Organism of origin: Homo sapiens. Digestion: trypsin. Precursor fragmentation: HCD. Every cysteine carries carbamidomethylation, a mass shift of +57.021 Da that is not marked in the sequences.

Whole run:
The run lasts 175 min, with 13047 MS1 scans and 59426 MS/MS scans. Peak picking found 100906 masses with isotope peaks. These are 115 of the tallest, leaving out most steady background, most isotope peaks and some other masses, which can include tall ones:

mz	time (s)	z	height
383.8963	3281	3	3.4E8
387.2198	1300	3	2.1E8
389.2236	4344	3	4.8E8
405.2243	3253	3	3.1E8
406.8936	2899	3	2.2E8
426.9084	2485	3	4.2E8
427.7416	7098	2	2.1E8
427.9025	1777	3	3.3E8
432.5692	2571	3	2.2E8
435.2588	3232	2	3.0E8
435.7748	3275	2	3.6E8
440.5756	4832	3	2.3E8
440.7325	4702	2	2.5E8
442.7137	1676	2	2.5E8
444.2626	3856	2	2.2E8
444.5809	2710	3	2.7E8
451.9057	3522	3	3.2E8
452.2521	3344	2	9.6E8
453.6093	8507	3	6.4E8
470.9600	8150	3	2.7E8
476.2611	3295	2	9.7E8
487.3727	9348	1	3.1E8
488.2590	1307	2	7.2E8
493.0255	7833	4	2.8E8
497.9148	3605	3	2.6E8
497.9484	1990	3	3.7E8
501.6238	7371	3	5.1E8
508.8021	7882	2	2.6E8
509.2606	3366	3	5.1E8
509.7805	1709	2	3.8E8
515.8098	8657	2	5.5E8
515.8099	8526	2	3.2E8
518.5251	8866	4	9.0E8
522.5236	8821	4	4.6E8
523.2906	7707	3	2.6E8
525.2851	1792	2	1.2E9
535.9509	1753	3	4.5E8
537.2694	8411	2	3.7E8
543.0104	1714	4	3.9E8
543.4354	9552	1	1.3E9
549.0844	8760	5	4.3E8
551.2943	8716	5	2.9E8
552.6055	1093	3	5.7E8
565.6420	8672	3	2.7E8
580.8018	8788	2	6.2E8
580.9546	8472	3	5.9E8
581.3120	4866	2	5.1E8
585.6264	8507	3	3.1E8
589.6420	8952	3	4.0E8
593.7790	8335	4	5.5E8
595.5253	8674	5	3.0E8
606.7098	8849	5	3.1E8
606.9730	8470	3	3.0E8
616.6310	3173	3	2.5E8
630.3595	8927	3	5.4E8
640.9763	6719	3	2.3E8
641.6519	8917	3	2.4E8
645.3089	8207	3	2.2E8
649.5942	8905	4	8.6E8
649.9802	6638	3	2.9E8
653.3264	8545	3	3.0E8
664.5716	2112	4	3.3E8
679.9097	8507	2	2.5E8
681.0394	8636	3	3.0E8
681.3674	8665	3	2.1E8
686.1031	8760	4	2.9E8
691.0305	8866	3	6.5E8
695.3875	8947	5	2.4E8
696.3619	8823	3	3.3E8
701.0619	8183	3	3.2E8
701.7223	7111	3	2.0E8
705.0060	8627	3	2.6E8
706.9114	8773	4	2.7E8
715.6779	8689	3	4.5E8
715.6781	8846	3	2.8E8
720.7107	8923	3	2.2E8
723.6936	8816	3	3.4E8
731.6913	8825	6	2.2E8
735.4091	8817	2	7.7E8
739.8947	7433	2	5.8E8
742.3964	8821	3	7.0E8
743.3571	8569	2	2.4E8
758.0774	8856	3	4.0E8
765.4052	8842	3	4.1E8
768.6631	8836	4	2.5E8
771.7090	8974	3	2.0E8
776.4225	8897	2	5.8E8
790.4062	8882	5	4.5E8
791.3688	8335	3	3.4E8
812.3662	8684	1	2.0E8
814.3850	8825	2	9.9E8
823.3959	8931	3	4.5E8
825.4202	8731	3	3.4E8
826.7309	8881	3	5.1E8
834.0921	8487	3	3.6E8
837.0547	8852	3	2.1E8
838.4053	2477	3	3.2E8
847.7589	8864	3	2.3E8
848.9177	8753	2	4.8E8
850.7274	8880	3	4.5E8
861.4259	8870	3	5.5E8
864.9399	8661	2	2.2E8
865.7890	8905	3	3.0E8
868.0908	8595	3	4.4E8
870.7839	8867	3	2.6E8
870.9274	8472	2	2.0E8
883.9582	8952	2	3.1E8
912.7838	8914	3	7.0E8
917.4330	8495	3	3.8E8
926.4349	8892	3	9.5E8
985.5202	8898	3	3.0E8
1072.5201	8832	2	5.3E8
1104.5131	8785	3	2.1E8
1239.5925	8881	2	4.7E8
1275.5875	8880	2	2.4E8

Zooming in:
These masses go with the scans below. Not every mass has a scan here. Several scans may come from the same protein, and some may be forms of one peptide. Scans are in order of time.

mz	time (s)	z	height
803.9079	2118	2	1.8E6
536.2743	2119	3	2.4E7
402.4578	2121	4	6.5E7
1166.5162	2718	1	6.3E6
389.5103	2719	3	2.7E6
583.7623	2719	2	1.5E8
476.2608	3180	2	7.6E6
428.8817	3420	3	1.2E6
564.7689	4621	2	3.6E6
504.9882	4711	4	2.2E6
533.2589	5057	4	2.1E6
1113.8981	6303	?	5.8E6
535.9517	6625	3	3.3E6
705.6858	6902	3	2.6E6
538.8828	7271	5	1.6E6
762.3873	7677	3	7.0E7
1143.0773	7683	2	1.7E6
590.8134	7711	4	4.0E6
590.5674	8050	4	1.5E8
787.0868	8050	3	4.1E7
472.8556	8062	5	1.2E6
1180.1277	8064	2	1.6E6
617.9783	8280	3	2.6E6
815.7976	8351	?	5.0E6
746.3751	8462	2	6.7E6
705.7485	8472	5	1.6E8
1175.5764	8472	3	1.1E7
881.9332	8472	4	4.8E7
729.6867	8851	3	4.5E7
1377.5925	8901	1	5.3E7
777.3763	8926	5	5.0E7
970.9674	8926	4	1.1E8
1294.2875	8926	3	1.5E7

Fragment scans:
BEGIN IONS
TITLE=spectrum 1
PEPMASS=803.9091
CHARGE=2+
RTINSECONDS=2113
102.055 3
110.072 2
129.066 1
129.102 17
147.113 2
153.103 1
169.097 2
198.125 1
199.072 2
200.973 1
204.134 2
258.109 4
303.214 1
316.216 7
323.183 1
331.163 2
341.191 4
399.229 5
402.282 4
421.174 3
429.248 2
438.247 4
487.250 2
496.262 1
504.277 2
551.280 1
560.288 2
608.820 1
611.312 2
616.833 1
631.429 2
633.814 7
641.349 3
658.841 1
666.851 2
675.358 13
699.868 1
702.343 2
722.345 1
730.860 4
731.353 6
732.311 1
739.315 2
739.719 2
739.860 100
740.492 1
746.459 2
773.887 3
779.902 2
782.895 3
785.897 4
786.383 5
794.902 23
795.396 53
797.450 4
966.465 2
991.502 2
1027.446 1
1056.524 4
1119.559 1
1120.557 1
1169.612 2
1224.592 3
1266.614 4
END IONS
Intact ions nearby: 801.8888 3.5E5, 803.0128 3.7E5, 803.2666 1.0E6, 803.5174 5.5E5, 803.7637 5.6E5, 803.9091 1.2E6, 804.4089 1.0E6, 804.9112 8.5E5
Peptide: AGEYIFERGSRHGK 99%
Ions assigned:
ion	m/z
precursor-NH3^2	795.396
precursor-H2O^2	794.902
y1-H2O	129.102
y11^2	675.358
b11^2	633.814
y7^2	399.229
y3	341.191
y9-NH3	1056.524
b3	258.109
b13^2	730.860
y7	797.450
b11	1266.614
b4	421.174
Imm-E	102.055
y6	641.349
b8	966.465
y11-NH3^2	666.851
y1	147.113
y10-NH3	1169.612
Imm-H	110.072
y2	204.134
b12^2	702.343
y3-H2O	323.183
b13-NH3^2	722.345
b2	129.066

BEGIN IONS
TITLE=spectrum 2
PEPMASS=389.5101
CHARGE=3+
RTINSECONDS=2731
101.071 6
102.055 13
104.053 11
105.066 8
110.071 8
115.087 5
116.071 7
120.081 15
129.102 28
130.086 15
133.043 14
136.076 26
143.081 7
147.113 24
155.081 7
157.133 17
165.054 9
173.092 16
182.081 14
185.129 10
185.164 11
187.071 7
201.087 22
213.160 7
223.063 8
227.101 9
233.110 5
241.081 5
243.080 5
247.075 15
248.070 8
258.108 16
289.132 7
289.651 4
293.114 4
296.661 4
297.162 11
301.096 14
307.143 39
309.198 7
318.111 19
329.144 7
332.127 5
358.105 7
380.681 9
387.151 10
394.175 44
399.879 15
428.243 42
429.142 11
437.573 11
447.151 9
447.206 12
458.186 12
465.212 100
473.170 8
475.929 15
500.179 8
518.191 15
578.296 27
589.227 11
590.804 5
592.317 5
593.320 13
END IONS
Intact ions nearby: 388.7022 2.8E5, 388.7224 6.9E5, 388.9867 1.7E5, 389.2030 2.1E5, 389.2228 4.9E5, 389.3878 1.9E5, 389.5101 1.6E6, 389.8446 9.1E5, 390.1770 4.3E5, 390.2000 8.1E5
Peptide: AEMDAAIASCK 99%
Ions assigned:
ion	m/z
y4	465.212
y3	394.175
y2	307.143
y1-H2O	129.102
y5	578.296
y1	147.113
b2	201.087
int MDA	318.111
int AI-CO	157.133
a2	173.092
int DAA	258.108
int MD	247.075
b5	518.191
y1-NH3	130.086
Imm-C(cam)	133.043
Imm-E	102.055
y4-H2O	447.206
b4-H2O	429.142
Imm-M	104.053
b6	589.227
int AI	185.129
b4	447.151
int SC	248.070
b5-H2O	500.179
int DA	187.071
int AA	143.081
y2-H2O	289.132
b3	332.127
y4^2	233.110
int AA-CO	115.087
y5^2	289.651

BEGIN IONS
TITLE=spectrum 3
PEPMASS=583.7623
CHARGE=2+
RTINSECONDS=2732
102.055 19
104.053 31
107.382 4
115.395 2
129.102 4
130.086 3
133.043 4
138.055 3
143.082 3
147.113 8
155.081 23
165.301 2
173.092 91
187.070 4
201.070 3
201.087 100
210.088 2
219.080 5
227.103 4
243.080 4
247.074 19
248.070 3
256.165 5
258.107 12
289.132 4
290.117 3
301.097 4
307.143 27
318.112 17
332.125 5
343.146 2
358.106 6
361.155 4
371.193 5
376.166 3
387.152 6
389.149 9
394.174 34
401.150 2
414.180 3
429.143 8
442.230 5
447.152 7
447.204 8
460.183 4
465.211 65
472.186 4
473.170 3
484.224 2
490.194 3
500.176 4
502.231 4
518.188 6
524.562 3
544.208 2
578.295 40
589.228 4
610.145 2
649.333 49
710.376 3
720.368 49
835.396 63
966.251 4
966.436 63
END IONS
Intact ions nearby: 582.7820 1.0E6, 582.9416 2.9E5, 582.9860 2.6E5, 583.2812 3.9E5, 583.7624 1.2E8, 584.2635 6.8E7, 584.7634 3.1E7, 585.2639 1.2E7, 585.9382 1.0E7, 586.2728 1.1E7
Same neutral mass as scan 2, at another charge and at about the same time. Shared peaks include that scan's b4, b5, b6, y1, y2, y3, y4 and y5.
Peptide: AEMDAAIASCK 99%
Ions assigned:
ion	m/z
b2	201.087
a2	173.092
y4	465.211
y9	966.436
y8	835.396
y7	720.368
y6	649.333
y5	578.295
y3	394.174
Imm-M	104.053
y2	307.143
Imm-E	102.055
int MD	247.074
int MDA	318.112
int DAA	258.107
int MDAA	389.149
y1	147.113
b4-H2O	429.143
y4-H2O	447.204
b4	447.152
b5	518.188
int AAI	256.165
int MD-CO	219.080
int DAAI	371.193
b3	332.125
y2-H2O	289.132
b6	589.228
int DA	187.070
Imm-C(cam)	133.043
y1-H2O	129.102
b5-H2O	500.176
int SC	248.070
y3-H2O	376.166
int AA	143.082
a5	490.194
y1-NH3	130.086
y2-NH3	290.117

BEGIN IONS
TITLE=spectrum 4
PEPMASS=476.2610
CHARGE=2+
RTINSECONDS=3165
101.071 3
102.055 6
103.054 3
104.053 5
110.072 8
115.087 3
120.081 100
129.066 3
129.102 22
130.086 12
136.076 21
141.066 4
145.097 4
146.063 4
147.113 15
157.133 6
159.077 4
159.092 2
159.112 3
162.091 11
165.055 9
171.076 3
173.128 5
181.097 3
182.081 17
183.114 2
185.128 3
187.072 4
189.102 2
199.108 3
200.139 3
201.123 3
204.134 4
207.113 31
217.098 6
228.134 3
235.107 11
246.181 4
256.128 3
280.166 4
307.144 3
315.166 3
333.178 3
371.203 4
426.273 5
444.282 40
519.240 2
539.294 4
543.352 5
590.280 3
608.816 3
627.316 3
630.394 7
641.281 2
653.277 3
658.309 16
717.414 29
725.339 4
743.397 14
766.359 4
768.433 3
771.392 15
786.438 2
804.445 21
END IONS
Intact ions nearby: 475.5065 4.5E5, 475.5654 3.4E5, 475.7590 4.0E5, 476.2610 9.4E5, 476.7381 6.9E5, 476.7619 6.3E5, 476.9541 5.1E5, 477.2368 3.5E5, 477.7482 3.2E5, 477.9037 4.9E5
Peptide: FSSSVPTVK 99%
Ions assigned:
ion	m/z
Imm-F	120.081
y4	444.282
a2	207.113
y7	717.414
y1-H2O	129.102
y8	804.445
y1	147.113
y1-NH3	130.086
b2	235.107
b2-H2O	217.098
y4-H2O	426.273
y5	543.352
int TV-CO	173.128
y2	246.181
int TV	201.123
int PT	199.108
int PT-H2O	181.097
int TV-H2O	183.114
y8-H2O	786.438

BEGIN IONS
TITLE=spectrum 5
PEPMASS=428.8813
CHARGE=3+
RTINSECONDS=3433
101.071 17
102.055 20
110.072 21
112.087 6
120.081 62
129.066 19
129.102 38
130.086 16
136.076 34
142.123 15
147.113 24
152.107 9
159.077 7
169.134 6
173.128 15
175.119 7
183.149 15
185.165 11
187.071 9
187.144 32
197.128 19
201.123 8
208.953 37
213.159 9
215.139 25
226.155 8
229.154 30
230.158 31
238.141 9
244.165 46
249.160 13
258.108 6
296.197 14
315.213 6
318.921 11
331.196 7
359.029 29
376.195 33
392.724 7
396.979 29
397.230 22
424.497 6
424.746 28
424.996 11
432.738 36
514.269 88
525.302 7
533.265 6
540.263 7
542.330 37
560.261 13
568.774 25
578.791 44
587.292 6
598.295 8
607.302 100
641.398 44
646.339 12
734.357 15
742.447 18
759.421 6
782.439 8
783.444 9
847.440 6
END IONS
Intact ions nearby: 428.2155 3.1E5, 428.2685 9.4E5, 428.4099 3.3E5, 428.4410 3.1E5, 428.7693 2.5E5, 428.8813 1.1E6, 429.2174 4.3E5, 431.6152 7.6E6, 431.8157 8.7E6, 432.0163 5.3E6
Compared with scan 1, this peptide measures about 322.18 Da lighter. Recurring here: that scan's b2 and b3. Moved by the same mass, divided by the ion's charge: that scan's y7^2 to 238.141 (y4^2 here), y11^2 to 514.269 (y8^2 here).
Peptide: AGEYIFERGSR 99%
Ions assigned:
ion	m/z
y10^2	607.302
y8^2	514.269
Imm-F	120.081
y9^2	578.791
y7^2	432.738
Imm-Y	136.076
y6^2	376.195
Imm-E	102.055
b2	129.066
a2	101.071
y6-NH3	734.357
y4^2	238.141
y10-H2O^2	598.295
y1	175.119
b3	258.108
y5-NH3	587.292
Imm-R-NH3	112.087
y7-NH3	847.440

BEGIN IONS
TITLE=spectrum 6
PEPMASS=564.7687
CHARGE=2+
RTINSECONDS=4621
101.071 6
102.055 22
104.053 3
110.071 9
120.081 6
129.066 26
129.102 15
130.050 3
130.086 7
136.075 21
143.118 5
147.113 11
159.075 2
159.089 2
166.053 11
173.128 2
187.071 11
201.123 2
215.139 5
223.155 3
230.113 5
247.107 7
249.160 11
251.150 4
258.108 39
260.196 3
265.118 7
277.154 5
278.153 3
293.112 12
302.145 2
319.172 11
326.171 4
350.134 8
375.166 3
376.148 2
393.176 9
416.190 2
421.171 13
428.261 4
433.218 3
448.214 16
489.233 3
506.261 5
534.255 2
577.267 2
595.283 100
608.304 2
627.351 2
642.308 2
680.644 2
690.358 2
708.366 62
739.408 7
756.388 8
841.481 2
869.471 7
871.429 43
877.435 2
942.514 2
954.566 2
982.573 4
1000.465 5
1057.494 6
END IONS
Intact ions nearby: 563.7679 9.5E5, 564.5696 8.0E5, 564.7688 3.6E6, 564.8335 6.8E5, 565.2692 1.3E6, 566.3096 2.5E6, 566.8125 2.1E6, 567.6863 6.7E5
Compared with scan 1, the neutral mass is about 478.28 Da lighter. Recurring here: scan 1's b2, b3 and b4. Shifted by that mass: scan 1's y7 to 319.172 (y3 here).
Peptide: AGEYIFERGS 99%
Ions assigned:
ion	m/z
y5	595.283
y6	708.366
y7	871.429
b3	258.108
b2	129.066
Imm-E	102.055
Imm-Y	136.075
y4	448.214
b4	421.171
int EY	293.112
int GE	187.071
int YI-CO	249.160
y3	319.172
a4	393.176
int GEY	350.134
int EY-CO	265.118
a2	101.071
y9	1057.494
Imm-F	120.081
a5	506.261
a3	230.113
int YI	277.154
y8	1000.465
int FER	433.218
y3-NH3	302.145
int GE-CO	159.075
y6-H2O	690.358
b5	534.255
y5-H2O	577.267

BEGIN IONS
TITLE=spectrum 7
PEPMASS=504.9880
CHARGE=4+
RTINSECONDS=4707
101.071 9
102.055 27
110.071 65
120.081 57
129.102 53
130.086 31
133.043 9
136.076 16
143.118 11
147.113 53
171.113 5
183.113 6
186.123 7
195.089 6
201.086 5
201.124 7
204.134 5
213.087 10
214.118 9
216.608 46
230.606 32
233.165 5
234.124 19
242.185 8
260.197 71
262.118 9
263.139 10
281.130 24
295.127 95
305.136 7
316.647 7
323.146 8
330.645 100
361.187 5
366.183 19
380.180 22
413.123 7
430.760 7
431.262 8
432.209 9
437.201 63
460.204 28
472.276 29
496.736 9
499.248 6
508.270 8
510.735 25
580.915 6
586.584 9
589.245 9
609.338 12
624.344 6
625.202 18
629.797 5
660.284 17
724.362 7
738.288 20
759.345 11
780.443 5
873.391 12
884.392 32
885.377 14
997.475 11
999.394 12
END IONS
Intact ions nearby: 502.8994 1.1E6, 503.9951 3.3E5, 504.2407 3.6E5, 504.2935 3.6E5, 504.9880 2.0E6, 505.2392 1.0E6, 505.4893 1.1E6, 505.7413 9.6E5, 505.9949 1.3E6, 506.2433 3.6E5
Peptide: HGQHEAVNFICDHPDIK 99%
Ions assigned:
ion	m/z
b6^2	330.645
b5^2	295.127
y2	260.197
Imm-H	110.071
b8^2	437.201
Imm-F	120.081
y1-H2O	129.102
y1	147.113
b4^2	230.606
y7	884.392
y1-NH3	130.086
y4	472.276
b4	460.204
Imm-E	102.055
b9^2	510.735
b7^2	380.180
int NF-CO	234.124
b6	660.284
y5	609.338
b8	873.391
b7	759.345
int AV-CO	143.118
y8	997.475
int PD	213.087
Imm-C(cam)	133.043
int VN	214.118
b15^3	586.584
Imm-Q	101.071
int NF	262.118
a4	432.209
b5	589.245
b3	323.146
y2-H2O	242.185
b3-H2O	305.136
y6	724.362
int CDH	413.123
int VN-CO	186.123
b2	195.089
int EA	201.086
int VNF	361.187
y10^2	629.797
int AV	171.113

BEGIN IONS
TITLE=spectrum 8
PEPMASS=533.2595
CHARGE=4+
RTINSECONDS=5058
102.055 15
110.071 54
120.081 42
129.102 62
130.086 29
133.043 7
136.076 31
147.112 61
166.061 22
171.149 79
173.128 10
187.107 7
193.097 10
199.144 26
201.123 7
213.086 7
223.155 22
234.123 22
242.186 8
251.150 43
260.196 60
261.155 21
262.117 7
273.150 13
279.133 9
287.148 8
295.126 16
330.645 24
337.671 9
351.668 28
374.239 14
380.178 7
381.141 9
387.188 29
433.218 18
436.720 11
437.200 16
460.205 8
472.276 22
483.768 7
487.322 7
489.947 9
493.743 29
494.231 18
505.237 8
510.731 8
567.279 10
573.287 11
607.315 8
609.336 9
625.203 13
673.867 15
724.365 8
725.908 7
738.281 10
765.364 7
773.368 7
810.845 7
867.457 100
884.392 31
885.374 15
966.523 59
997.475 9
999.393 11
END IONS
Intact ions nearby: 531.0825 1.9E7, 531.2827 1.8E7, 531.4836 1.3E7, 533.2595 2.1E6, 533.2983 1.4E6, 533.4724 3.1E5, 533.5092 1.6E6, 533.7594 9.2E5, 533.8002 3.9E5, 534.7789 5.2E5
Relative to scan 7, the neutral mass is about 113.09 Da heavier. Shared peaks include scan 7's y1, y2, y4, y5, y6, y7 and y8. Moved by the same mass, divided by the ion's charge: scan 7's b4 to 573.287 (b5 here), b4^2 to 287.148 (b5^2 here), b5^2 to 351.668 (b6^2 here), b6 to 773.368 (b7 here), b6^2 to 387.188 (b7^2 here).
Peptide: IHGQHEAVNFICDHPDIK 99%
Ions assigned:
ion	m/z
y1-H2O	129.102
y1	147.112
y2	260.196
Imm-H	110.071
b2	251.150
Imm-F	120.081
y7	884.392
y1-NH3	130.086
b7^2	387.188
b9^2	493.743
b6^2	351.668
y4	472.276
a2	223.155
Imm-E	102.055
b5	573.287
b8^2	436.720
b10^2	567.279
y8	997.475
y5	609.336
b5^2	287.148
int HGQH	460.205
y6	724.365
y2-H2O	242.186
b7	773.368
Imm-C(cam)	133.043

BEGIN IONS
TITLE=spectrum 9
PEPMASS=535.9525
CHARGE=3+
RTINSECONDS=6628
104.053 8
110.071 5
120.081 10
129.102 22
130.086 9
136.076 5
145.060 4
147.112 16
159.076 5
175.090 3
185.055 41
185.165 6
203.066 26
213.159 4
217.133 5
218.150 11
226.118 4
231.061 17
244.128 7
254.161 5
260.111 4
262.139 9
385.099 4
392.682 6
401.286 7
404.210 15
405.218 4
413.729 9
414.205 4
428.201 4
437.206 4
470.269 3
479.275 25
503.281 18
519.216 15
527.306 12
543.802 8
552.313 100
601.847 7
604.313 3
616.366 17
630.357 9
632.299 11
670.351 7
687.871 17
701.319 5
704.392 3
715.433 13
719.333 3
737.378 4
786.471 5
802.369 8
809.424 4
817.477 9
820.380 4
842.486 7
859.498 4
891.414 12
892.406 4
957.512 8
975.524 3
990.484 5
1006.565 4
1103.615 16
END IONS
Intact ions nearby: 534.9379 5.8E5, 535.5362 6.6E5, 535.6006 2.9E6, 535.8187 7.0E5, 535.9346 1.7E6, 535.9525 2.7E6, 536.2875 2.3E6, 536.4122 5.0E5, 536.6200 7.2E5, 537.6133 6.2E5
Peptide: RCMALSTAVLVGEAK 99%
Ions assigned:
ion	m/z
y1-H2O	129.102
y5	503.281
y6	616.366
y1	147.112
y4	404.210
b4	519.216
y7	715.433
b8	891.414
b5	632.299
y2	218.150
y1-NH3	130.086
Imm-M	104.053
b7-H2O	802.369
b9	990.484
y8	786.471
b6-H2O	701.319
b8-H2O^2	437.206
b7	820.380
b4^2	260.111
b6	719.333

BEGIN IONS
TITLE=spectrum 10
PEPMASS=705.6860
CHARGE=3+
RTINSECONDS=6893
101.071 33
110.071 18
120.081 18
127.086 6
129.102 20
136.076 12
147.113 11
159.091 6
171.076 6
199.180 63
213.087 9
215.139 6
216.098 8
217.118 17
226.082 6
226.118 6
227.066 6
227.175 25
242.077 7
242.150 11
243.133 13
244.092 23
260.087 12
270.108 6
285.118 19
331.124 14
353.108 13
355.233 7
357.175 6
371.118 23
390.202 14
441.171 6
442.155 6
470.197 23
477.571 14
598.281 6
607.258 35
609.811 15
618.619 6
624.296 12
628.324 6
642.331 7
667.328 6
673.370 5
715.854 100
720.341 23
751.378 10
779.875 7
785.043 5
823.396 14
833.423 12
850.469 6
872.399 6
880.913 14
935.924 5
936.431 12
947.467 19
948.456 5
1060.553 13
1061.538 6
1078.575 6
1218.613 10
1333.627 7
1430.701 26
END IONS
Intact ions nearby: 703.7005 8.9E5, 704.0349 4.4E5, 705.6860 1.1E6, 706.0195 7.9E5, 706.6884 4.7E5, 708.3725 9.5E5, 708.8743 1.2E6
Peptide: LLQDSGAPDGTLNIIHGQHE 99%
Ions assigned:
ion	m/z
y13^2	715.854
a2	199.180
y5	607.258
Imm-Q	101.071
y13	1430.701
b2	227.175
y6	720.341
int QD	244.092
y4	470.197
y2	285.118
y8	947.467
Imm-H	110.071
y11^2	609.811
y16^2	823.396
int QDS	331.124
y17^2	880.913
y9	1060.553
b10-H2O	936.431
y7	833.423
int DSG	260.087
int LQ	242.150
y14^2	751.378
y11	1218.613
int PD	213.087
int SGA	216.098
b3	355.233
int DSG-H2O	242.077
y15^2	779.875
y12^2	667.328
y17-NH3^2	872.399
int TL	215.139
int PDGTLN	598.281
int LQD	357.175
int GAP	226.118
int PDG	270.108
y18-H2O^2	935.924

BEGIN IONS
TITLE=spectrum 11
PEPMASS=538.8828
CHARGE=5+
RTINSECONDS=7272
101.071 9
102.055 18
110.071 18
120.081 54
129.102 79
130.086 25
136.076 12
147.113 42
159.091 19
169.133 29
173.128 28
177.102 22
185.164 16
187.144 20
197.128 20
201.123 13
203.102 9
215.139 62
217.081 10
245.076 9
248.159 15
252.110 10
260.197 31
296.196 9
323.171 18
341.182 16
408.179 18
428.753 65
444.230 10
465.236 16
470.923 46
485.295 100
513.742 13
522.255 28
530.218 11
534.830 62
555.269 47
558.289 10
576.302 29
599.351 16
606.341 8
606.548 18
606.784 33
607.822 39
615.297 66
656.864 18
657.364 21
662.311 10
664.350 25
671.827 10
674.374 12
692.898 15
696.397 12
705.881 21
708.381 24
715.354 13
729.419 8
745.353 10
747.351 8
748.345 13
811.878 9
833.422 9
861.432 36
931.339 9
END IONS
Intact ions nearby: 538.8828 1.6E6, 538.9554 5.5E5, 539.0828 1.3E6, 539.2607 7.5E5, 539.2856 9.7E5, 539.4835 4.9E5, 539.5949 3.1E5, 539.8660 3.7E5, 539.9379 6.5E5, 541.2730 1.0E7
Peptide: SDKWIDIHNPATN(deam)EVIGRVPQATK 90%
Ions assigned:
ion	m/z
y9^2	485.295
y1-H2O	129.102
y8^2	428.753
y10^2	534.830
b9^2	555.269
y1	147.113
y1-NH3	130.086
y12^2+i	657.364
Imm-W	159.091
y12^2	656.864
Imm-H	110.071
Imm-E	102.055
y11^2	599.351
y2	248.159
b6	745.353
b14^2	811.878
Imm-Q	101.071
b13^2	747.351

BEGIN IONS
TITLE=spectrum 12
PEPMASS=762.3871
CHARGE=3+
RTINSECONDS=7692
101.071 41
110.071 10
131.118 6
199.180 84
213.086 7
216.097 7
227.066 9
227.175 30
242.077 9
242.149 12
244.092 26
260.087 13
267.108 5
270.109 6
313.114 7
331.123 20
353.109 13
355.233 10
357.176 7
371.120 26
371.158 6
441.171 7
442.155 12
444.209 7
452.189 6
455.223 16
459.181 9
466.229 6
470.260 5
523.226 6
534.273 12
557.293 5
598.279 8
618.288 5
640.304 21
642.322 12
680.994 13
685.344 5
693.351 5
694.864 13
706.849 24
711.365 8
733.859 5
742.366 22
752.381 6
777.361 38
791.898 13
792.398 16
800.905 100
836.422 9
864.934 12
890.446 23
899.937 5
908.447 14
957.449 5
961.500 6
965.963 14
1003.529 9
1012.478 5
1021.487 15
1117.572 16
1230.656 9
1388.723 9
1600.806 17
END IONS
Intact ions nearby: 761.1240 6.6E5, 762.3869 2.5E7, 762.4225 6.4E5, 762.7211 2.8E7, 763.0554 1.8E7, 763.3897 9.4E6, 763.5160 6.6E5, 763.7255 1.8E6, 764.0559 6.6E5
Relative to scan 10, the neutral mass is about 170.10 Da heavier. Shared peaks include scan 10's b2 and b3. Shifted by that mass: scan 10's y2 to 455.223 (y4 here), y4 to 640.304 (y6 here), y5 to 777.361 (y7 here), y6 to 890.446 (y8 here), y7 to 1003.529 (y9 here).
Peptide: LLQDSGAPDGTLNIIHGQHEAV 99%
Ions assigned:
ion	m/z
y15^2	800.905
a2	199.180
Imm-Q	101.071
y7	777.361
b2	227.175
int QD	244.092
y8	890.446
y6	640.304
int QDS	331.123
y15	1600.806
y15-NH3^2	792.398
y10	1117.572
y4	455.223
y20-NH3^2	1021.487
y18^2	908.447
y19^2	965.963
y15-H2O^2	791.898
y13^2	694.864
int DSG	260.087
int LQ	242.149
y17^2	864.934
b3	355.233
Imm-H	110.071
y9	1003.529
int DSG-H2O	242.077
y11	1230.656
y13	1388.723
y16^2	836.422
int PDGTLN	598.279
int SGA	216.097
int PD	213.086
int QDS-H2O	313.114
int LQD	357.176
int LQDS	444.209
int GQHE	452.189
int PDGT	371.158
int PDG	270.109
y14^2	752.381
b5	557.293
b7	685.344
int HE	267.108
b4	470.260
y19-NH3^2	957.449
y18-NH3^2	899.937

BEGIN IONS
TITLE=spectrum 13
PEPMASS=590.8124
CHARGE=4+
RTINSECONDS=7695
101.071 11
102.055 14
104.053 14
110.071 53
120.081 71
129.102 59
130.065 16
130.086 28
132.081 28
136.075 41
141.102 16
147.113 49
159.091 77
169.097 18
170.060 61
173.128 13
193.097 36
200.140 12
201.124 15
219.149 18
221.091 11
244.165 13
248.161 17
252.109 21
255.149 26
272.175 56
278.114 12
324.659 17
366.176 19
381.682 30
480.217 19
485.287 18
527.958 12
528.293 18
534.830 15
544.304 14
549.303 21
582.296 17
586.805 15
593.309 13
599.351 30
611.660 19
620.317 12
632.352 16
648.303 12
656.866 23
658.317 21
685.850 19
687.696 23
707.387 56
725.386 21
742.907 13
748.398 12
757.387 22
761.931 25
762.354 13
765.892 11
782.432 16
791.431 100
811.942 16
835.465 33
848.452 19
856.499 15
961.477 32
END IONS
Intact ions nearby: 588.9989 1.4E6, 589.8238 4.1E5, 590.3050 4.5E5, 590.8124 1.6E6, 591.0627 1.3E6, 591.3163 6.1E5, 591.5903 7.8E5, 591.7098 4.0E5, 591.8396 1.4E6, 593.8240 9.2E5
Against scan 11, this peptide measures about 330.16 Da lighter. Shared peaks include scan 11's y1, y2, y10^2, y11^2 and y12^2.
Peptide: WIDIHNPATN(deam)EVIGRVPQATK 99%
Ions assigned:
ion	m/z
y15^2	791.431
Imm-W	159.091
y1-H2O	129.102
a2	272.175
y13^2	707.387
Imm-H	110.071
y1	147.113
b6-NH3^2	381.682
y11^2	599.351
y1-NH3	130.086
y19^3	687.696
y12^2	656.866
y20^3	725.386
int HN	252.109
int DIHN	480.217
y17^3	611.660
int DIH	366.176
y16^2	848.452
y15^3+i	528.293
int PA	169.097
y2	248.161
int PA-CO	141.102
y15-H2O^2	782.432
y8	856.499
y10^2	534.830
y5	544.304
Imm-E	102.055
b6-NH3	762.354
y14^2	742.907
y15^3	527.958
Imm-Q	101.071

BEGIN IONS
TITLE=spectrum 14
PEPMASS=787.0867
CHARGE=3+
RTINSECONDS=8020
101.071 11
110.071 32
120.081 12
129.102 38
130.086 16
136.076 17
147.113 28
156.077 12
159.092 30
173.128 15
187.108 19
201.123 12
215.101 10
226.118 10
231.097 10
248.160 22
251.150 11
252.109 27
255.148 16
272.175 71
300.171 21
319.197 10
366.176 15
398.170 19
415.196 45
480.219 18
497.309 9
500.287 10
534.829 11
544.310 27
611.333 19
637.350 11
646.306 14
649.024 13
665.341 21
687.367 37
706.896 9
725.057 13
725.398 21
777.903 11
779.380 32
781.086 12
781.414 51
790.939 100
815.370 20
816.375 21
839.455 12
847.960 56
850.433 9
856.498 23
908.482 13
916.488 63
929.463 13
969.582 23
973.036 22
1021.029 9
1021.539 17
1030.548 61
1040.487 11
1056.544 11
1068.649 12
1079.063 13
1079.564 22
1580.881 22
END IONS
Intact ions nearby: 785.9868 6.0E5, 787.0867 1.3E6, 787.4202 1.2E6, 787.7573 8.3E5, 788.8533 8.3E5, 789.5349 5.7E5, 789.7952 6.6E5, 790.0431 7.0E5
Against scan 13, the neutral mass is about 0.98 Da lighter. The peaks in common include scan 13's y1, y2, y5, y8 and y10^2. Shifted by that mass, divided by the ion's charge: that scan's y13^2 to 706.896, y15^2 to 790.939, y16^2 to 847.960, y19^3 to 687.367, y20^3 to 725.057.
Peptide: WIDIHNPATNEVIGRVPQATK 99%
Ions assigned:
ion	m/z
y15^2	790.939
a2	272.175
y17^2	916.488
y19^2	1030.548
y16^2	847.960
precursor-NH3^3	781.414
b3	415.196
y1-H2O	129.102
y19^3	687.367
Imm-H	110.071
b6	779.380
Imm-W	159.092
y1	147.113
int HN	252.109
y5	544.310
y9	969.582
y8	856.498
y18^2	973.036
y15	1580.881
y2	248.160
b5	665.341
y20^3+i	725.398
b2	300.171
int DIHN	480.219
y19-H2O^2	1021.539
y1-NH3	130.086
int DIH	366.176
b11^2	646.306
y20^3	725.057
b16^2	908.482
y18^3	649.024
b8-H2O	929.463
y10	1068.649
precursor-H2O^3	781.086
y16-NH3^2	839.455
y10^2	534.829
int IH	251.150
Imm-Q	101.071
b19^2	1056.544
int PQ	226.118
y3	319.197
b15-NH3^2	850.433
y13^2	706.896
b18^2	1021.029

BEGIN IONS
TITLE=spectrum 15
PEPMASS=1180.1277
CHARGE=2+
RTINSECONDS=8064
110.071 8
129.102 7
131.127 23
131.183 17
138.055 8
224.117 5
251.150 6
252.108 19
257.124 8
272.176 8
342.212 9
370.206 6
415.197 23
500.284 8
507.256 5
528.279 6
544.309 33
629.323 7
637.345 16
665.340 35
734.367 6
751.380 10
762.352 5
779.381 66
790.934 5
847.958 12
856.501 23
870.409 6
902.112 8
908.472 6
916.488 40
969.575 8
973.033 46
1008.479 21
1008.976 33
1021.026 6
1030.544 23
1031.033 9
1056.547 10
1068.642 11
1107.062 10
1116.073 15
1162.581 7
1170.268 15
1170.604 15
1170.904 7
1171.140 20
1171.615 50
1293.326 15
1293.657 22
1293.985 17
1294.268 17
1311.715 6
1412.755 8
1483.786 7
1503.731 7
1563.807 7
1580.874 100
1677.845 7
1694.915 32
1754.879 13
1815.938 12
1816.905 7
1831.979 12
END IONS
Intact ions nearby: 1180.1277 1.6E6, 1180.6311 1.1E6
The same neutral mass as scan 14, in a different charge state. Shared peaks include scan 14's y9, y10, y15, y15^2, y16^2, y17^2, y18^2 and y19^2.
Peptide: WIDIHNPATNEVIGRVPQATK 99%
Ions assigned:
ion	m/z
y15	1580.874
b6	779.381
precursor-NH3^2	1171.615
y18^2	973.033
y17^2	916.488
b5	665.340
y5	544.309
y16	1694.915
y19^2	1030.544
b3	415.197
y8	856.501
precursor-H2O^2	1171.140
int HN	252.108
a5	637.345
y16^2	847.958
y17	1831.979
b16	1815.938
y10	1068.642
b19^2	1056.547
b20^2	1107.062
a6	751.380
y9	969.575
a2	272.176
a4	500.284
Imm-H	110.071
b10	1162.581
b13	1503.731
y1-H2O	129.102
y12	1311.715
int IH	251.150
b4	528.279
b16^2	908.472
b18^2	1021.026
b6-NH3	762.352
y15^2	790.934

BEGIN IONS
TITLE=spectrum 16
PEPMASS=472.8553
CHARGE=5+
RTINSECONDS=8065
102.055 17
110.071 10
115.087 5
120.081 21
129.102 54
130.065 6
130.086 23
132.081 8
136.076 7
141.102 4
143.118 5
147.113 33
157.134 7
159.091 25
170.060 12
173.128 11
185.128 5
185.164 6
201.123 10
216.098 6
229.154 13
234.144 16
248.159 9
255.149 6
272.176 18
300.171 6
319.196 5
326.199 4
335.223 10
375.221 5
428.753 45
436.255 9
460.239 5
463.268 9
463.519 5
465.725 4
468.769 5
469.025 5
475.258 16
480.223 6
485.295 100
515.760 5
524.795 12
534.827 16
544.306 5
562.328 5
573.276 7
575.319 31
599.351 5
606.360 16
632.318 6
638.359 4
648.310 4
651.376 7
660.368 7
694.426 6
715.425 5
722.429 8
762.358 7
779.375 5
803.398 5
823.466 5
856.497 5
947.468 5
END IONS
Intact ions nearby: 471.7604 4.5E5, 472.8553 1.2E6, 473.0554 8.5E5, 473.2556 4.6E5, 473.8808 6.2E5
Peptide: WIDIHNPATNEVIGRVPQATK at M+1 95%
Ions assigned:
ion	m/z
y9^2	485.295
y1-H2O	129.102
y8^2	428.753
y1	147.113
Imm-W	159.091
y1-NH3	130.086
a2	272.176
Imm-E	102.055
y10^2	534.827
Imm-H	110.071
y2	248.159
b10-NH3^2	573.276
b6-NH3	762.358
b2	300.171
int TN	216.098
y5	544.306
b8	947.468
y3	319.196
b6	779.375
y11^2	599.351
y8	856.497
b9-H2O^2	515.760
b8-NH3^2	465.725

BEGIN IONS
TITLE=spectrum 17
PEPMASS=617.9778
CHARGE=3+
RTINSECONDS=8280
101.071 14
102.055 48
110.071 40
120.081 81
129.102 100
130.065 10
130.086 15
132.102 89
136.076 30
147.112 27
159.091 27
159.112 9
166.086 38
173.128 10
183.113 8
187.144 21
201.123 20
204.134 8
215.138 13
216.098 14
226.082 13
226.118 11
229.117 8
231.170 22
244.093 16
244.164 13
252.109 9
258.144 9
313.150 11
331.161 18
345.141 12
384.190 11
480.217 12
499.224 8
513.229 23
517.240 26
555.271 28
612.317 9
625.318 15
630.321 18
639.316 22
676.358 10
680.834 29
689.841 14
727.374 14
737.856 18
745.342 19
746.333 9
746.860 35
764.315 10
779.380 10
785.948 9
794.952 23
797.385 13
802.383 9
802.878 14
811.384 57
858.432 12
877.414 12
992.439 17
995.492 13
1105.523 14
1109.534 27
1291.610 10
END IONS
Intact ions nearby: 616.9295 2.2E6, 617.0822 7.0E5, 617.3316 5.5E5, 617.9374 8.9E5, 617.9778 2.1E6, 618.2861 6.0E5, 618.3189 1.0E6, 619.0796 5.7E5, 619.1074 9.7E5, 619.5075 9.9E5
Peptide: SDKWIDIHNPATNEVI 99%
Ions assigned:
ion	m/z
y1	132.102
b14^2	811.384
Imm-E	102.055
Imm-H	110.071
b3^2	166.086
b13^2	746.860
b12-H2O^2	680.834
b9^2	555.271
b9	1109.534
Imm-W	159.091
b4	517.240
int PATNE	513.229
y2	231.170
b11^2	639.316
int ID-CO	201.123
b5	630.321
b13-H2O^2	737.856
b3	331.161
int NE	244.093
b12^2	689.841
b14-H2O^2+i	802.878
int TN	216.098
int NE-H2O	226.082
b8	995.492
b7	858.432
int DIHN	480.217
int TNE	345.141
b3-H2O	313.150
int NPAT	384.190
b5-H2O	612.317
b14-H2O^2	802.383
int HN	252.109
b4-H2O	499.224
int ID	229.117

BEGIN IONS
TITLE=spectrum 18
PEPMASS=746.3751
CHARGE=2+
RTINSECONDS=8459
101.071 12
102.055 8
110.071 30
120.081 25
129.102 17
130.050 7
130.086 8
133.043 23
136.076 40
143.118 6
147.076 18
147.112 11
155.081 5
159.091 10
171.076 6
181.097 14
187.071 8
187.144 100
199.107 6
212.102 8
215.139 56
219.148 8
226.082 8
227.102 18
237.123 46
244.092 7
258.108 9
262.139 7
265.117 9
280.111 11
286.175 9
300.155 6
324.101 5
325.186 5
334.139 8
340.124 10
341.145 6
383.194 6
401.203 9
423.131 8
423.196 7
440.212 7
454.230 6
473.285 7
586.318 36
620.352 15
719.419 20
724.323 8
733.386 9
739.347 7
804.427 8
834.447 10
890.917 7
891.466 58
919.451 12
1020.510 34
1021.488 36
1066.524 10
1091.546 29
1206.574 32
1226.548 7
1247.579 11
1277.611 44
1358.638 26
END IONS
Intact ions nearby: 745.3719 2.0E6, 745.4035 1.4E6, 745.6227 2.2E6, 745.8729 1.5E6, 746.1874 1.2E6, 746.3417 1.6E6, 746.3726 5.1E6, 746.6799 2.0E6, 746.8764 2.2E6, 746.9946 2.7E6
Peptide: TLADAEGDVFRGLQ 99%
Ions assigned:
ion	m/z
a2	187.144
y8	891.466
b2	215.139
y12	1277.611
y9	1020.510
y11	1206.574
y10	1091.546
Imm-F	120.081
y6	719.419
y1	147.076
y5	620.352
Imm-Q	101.071
y7	834.447
b4	401.203
b3	286.175
int ADA	258.108
int AD	187.071
Imm-E	102.055
y1-NH3	130.050
y4	473.285
b5-H2O	454.230
y3-NH3	300.155
b4-H2O	383.194

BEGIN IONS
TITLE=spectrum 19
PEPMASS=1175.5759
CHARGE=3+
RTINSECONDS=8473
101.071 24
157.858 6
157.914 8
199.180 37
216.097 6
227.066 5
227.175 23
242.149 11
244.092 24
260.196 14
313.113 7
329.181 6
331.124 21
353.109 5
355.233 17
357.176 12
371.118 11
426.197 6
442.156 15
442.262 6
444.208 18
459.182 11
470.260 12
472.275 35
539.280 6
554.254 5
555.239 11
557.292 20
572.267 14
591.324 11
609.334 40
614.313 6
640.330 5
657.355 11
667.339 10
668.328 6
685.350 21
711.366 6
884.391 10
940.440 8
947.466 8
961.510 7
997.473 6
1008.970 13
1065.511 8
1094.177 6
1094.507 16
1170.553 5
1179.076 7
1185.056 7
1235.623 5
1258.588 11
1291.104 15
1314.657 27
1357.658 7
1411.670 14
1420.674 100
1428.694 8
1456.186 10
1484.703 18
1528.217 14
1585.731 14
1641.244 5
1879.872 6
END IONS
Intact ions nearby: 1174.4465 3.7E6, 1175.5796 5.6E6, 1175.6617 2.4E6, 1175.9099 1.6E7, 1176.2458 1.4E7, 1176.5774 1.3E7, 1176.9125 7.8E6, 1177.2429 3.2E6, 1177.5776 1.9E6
Against scan 12, the neutral mass is about 1239.57 Da heavier. The peaks in common include scan 12's b2, b3, b4, b5 and b7. Moved by the same mass, divided by the ion's charge: that scan's y6 to 1879.872 (y16 here), y13^2 to 1314.657 (y23^2 here).
Peptide: LLQDSGAPDGTLNIIHGQHEAVNFICDHPDIK 99%
Ions assigned:
ion	m/z
y5	609.334
a2	199.180
y4	472.275
y23^2	1314.657
Imm-Q	101.071
int QD	244.092
b2	227.175
int QDS	331.124
b7	685.350
b5	557.292
int LQDS	444.208
b3	355.233
y2	260.196
y12-NH3	1411.670
y17^2	1008.970
int LQD	357.176
b4	470.260
y10	1258.588
y5-H2O	591.324
a7	657.355
int LQ	242.149
y7	884.391
b7-H2O	667.339
y12	1428.694
y16^2	940.440
y18^2	1065.511
int QDS-H2O	313.113
y20^2	1179.076
y11	1357.658
int TLN	329.181
y16	1879.872
b6	614.313
y8	997.473
a4	442.262
b7-NH3	668.328
b5-H2O	539.280
int SGA	216.097
y21^2	1235.623
y20-NH3^2	1170.553

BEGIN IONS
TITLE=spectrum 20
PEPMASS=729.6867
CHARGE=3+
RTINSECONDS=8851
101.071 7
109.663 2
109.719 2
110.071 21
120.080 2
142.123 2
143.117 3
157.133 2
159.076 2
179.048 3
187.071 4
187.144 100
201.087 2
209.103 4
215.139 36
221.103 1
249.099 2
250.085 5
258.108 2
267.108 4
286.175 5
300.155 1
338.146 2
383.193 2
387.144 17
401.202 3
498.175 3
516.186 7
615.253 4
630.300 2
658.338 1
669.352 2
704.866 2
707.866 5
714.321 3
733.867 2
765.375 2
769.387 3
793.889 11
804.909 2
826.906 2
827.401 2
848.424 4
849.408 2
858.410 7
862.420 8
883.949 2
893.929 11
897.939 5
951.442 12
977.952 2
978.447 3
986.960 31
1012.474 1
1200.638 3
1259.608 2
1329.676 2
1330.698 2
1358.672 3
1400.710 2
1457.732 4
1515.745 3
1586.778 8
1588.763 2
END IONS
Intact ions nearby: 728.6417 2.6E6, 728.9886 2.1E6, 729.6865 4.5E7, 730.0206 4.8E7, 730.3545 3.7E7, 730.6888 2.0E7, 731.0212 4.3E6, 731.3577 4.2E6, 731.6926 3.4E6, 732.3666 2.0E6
Relative to scan 18, the neutral mass is about 695.30 Da heavier. Shared peaks include that scan's b2, b3 and b4. Moved by the same mass: that scan's y8 to 1586.778 (y14 here).
Peptide: TLADAEGDVFRGLQVVEHAC 99%
Ions assigned:
ion	m/z
a2	187.144
b2	215.139
y18^2	986.960
Imm-H	110.071
y3	387.144
y17^2	951.442
y16^2	893.929
y14^2	793.889
y14	1586.778
y4	516.186
y15^2	858.410
Imm-Q	101.071
y2	250.085
y12^2	707.866
b3	286.175
int HA	209.103
y5	615.253
int EH	267.108
int AD	187.071
y4-H2O	498.175
y18-NH3^2	978.447
y6	714.321
y1	179.048
b4	401.202
Imm-F	120.080
int EHA	338.146
int ADA	258.108
y18-H2O^2	977.952
y15-H2O^2	849.408
int AD-CO	159.076
b4-H2O	383.193
int AE	201.087
int EH-H2O	249.099
y13^2	765.375
int LAD	300.155

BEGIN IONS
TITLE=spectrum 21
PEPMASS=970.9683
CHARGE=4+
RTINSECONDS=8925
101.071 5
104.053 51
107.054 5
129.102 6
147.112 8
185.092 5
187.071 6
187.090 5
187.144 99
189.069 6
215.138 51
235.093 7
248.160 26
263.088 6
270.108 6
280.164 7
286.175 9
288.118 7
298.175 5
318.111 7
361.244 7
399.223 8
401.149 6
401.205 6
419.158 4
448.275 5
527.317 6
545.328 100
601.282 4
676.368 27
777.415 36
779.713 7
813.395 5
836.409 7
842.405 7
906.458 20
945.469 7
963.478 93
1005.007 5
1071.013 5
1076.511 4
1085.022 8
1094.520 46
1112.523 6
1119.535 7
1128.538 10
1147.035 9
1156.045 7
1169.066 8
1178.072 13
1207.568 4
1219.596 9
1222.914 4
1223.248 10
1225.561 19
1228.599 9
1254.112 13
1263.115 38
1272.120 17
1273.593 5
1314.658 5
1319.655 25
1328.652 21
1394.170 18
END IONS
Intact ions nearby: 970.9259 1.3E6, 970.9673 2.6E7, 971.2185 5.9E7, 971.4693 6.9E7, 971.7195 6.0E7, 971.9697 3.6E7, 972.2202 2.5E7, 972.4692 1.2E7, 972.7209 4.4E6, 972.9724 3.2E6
Compared with scan 20, this peptide measures about 1693.81 Da heavier. Shared peaks include that scan's b2, b3 and b4.
Peptide: TLADAEGDVFRGLQVVEHACSVTSLMMGETMPSITK 99%
Ions assigned:
ion	m/z
y5	545.328
a2	187.144
y9	963.478
Imm-M	104.053
b2	215.138
y10	1094.520
b24-H2O^2	1263.115
y7	777.415
y6	676.368
y2	248.160
b25-H2O^2	1319.655
b25^2	1328.652
y8	906.458
y11	1225.561
b26^2	1394.170
b24^2	1272.120
b22^2	1178.072
y34^3+i	1223.248
b21^2	1128.538
b23^2	1228.599
b3	286.175
b23-H2O^2	1219.596
b22-H2O^2	1169.066
int PSIT	399.223
y1	147.112
b20^2	1085.022
y9-H2O	945.469
int MM-CO	235.093
int MGE	318.111
y3	361.244
b21-H2O^2	1119.535
int PSI-H2O	280.164
int GET	288.118
int GET-H2O	270.108
int AD	187.071
int MG	189.069
b4	401.205
y1-H2O	129.102
int MM	263.088
y5-H2O	527.317
b19^2	1005.007
int PS	185.092
int PSI	298.175
y4	448.275
y15^2	813.395
Imm-Q	101.071
y10-H2O	1076.511
y34^3	1222.914
int MGET	419.158
b6	601.282

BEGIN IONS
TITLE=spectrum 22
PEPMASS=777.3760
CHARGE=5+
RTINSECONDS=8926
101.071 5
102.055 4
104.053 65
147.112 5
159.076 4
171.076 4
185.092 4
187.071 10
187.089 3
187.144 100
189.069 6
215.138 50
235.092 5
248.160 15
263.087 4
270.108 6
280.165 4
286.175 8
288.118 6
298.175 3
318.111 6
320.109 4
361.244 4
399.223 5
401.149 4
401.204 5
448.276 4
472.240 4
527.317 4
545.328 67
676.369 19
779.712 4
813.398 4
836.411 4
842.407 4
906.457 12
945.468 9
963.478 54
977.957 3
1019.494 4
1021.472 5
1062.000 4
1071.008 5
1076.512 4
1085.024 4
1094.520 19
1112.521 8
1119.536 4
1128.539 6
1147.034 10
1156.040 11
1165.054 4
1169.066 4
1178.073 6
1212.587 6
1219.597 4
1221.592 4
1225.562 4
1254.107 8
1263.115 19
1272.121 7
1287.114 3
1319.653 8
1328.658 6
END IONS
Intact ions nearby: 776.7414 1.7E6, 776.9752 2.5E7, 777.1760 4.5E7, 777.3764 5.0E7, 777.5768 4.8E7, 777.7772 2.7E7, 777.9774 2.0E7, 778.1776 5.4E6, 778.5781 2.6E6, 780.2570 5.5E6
Peptide: TLADAEGDVFRGLQVVEHACSVTSLMMGETMPSITK at M+2 99%
Ions assigned:
ion	m/z
a2	187.144
y5	545.328
Imm-M	104.053
y9	963.478
b2	215.138
y6	676.369
y10	1094.520
b24-H2O^2	1263.115
y2	248.160
y8	906.457
int AD	187.071
y9-H2O	945.468
b3	286.175
b25-H2O^2	1319.653
b24^2	1272.121
b22^2	1178.073
int MGE	318.111
int MG	189.069
int GET	288.118
int GET-H2O	270.108
b21^2	1128.539
b25^2	1328.658
b4	401.204
Imm-Q	101.071
int MM-CO	235.092
y1	147.112
int PSIT	399.223
y10-H2O	1076.512
Imm-E	102.055
int PSI-H2O	280.165
b22-H2O^2	1169.066
b21-H2O^2	1119.536
y11	1225.562
y5-H2O	527.317
int MM	263.087
y15^2	813.398
b23-H2O^2	1219.597
y3	361.244
int AD-CO	159.076
int PS	185.092
b5	472.240
int MMG	320.109
b20^2	1085.024
y4	448.276
int PSI	298.175

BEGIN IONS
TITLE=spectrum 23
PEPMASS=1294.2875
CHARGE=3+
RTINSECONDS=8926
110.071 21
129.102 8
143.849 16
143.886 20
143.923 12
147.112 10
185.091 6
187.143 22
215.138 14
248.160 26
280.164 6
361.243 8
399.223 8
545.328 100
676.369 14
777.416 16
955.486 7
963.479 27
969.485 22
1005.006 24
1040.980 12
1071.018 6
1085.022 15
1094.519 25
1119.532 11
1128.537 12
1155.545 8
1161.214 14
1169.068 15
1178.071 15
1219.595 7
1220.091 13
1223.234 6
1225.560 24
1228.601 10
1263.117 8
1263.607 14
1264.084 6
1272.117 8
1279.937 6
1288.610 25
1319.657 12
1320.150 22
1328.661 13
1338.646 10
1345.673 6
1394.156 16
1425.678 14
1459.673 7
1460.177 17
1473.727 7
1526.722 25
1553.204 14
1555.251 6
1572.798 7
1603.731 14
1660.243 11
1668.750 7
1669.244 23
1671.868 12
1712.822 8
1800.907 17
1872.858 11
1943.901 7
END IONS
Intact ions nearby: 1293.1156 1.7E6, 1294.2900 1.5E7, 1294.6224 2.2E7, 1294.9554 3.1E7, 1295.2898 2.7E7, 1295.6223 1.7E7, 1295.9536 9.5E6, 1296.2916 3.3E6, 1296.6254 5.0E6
Same neutral mass as scan 21, at another charge and at about the same time. Recurring here: scan 21's y2, y3, y5, y6, y7, y9, y10 and y11.
Peptide: TLADAEGDVFRGLQVVEHACSVTSLMMGETMPSITK 99%
Ions assigned:
ion	m/z
y5	545.328
y9	963.479
y2	248.160
y10	1094.519
y14	1526.722
precursor-NH3^3	1288.610
y11	1225.560
b19^2	1005.006
a2	187.143
b25-NH3^2	1320.150
b18^2	969.485
Imm-H	110.071
b17	1800.907
y7	777.416
b20^2	1085.022
b22-H2O^2	1169.068
b22^2	1178.071
y6	676.369
b2	215.138
y13	1425.678
b24-NH3^2	1263.607
b23-NH3^2	1220.091
b25^2	1328.661
b16	1671.868
b21^2	1128.537
y19^2	1040.980
b25-H2O^2	1319.657
b21-H2O^2	1119.532
y17	1872.858
b31-NH3^2	1660.243
y12	1338.646
b23^2	1228.601
y1	147.112
y1-H2O	129.102
y3	361.243
b24^2	1272.117
y16	1712.822
int PSIT	399.223
b15	1572.798
y18	1943.901
b23-H2O^2	1219.595
b14	1473.727
b13	1345.673
int PS	185.091

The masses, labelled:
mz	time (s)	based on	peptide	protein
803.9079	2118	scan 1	AGEYIFERGSRHGK	ALDH6A1
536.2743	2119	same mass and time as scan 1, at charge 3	AGEYIFERGSRHGK	ALDH6A1
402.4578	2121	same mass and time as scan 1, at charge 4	AGEYIFERGSRHGK	ALDH6A1
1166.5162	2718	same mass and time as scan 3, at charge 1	AEMDAAIASCK	ALDH6A1
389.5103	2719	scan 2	AEMDAAIASCK	ALDH6A1
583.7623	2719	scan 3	AEMDAAIASCK	ALDH6A1
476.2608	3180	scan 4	FSSSVPTVK	ALDH6A1
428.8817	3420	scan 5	AGEYIFERGSR	ALDH6A1
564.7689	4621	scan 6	AGEYIFERGS	ALDH6A1
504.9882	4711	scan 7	HGQHEAVNFICDHPDIK	ALDH6A1
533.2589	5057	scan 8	IHGQHEAVNFICDHPDIK	ALDH6A1
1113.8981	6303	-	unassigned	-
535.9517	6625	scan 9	RCMALSTAVLVGEAK	ALDH6A1
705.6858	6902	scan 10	LLQDSGAPDGTLNIIHGQHE	ALDH6A1
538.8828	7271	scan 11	SDKWIDIHNPATN(deam)EVIGRVPQATK	ALDH6A1
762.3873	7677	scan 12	LLQDSGAPDGTLNIIHGQHEAV	ALDH6A1
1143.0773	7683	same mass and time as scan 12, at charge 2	LLQDSGAPDGTLNIIHGQHEAV	ALDH6A1
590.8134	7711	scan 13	WIDIHNPATN(deam)EVIGRVPQATK	ALDH6A1
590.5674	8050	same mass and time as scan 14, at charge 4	WIDIHNPATNEVIGRVPQATK	ALDH6A1
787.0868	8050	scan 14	WIDIHNPATNEVIGRVPQATK	ALDH6A1
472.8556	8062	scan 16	WIDIHNPATNEVIGRVPQATK at M+1	ALDH6A1
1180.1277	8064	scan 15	WIDIHNPATNEVIGRVPQATK	ALDH6A1
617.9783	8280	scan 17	SDKWIDIHNPATNEVI	ALDH6A1
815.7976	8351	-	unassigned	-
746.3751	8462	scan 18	TLADAEGDVFRGLQ	ALDH6A1
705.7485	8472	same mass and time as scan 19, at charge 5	LLQDSGAPDGTLNIIHGQHEAVNFICDHPDIK	ALDH6A1
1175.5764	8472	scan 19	LLQDSGAPDGTLNIIHGQHEAVNFICDHPDIK	ALDH6A1
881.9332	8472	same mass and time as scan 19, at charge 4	LLQDSGAPDGTLNIIHGQHEAVNFICDHPDIK	ALDH6A1
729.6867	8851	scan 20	TLADAEGDVFRGLQVVEHAC	ALDH6A1
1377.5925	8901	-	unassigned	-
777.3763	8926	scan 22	TLADAEGDVFRGLQVVEHACSVTSLMMGETMPSITK at M+2	ALDH6A1
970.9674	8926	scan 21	TLADAEGDVFRGLQVVEHACSVTSLMMGETMPSITK	ALDH6A1
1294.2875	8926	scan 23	TLADAEGDVFRGLQVVEHACSVTSLMMGETMPSITK	ALDH6A1

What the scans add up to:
- Scans 1, 2, 3, 4, 5, 6, 7, 8, 9, 10, 11, 12, 13, 14, 15, 16, 17, 18, 19, 20, 21, 22 and 23: 17 peptides of Methylmalonate-semialdehyde/malonate-semialdehyde dehydrogenase [acylating], mitochondrial (ALDH6A1, Q02252). These scans cover residues 33-41, 53-87, 130-165, 224-255, 265-278 and 316-330 of its 535 residues.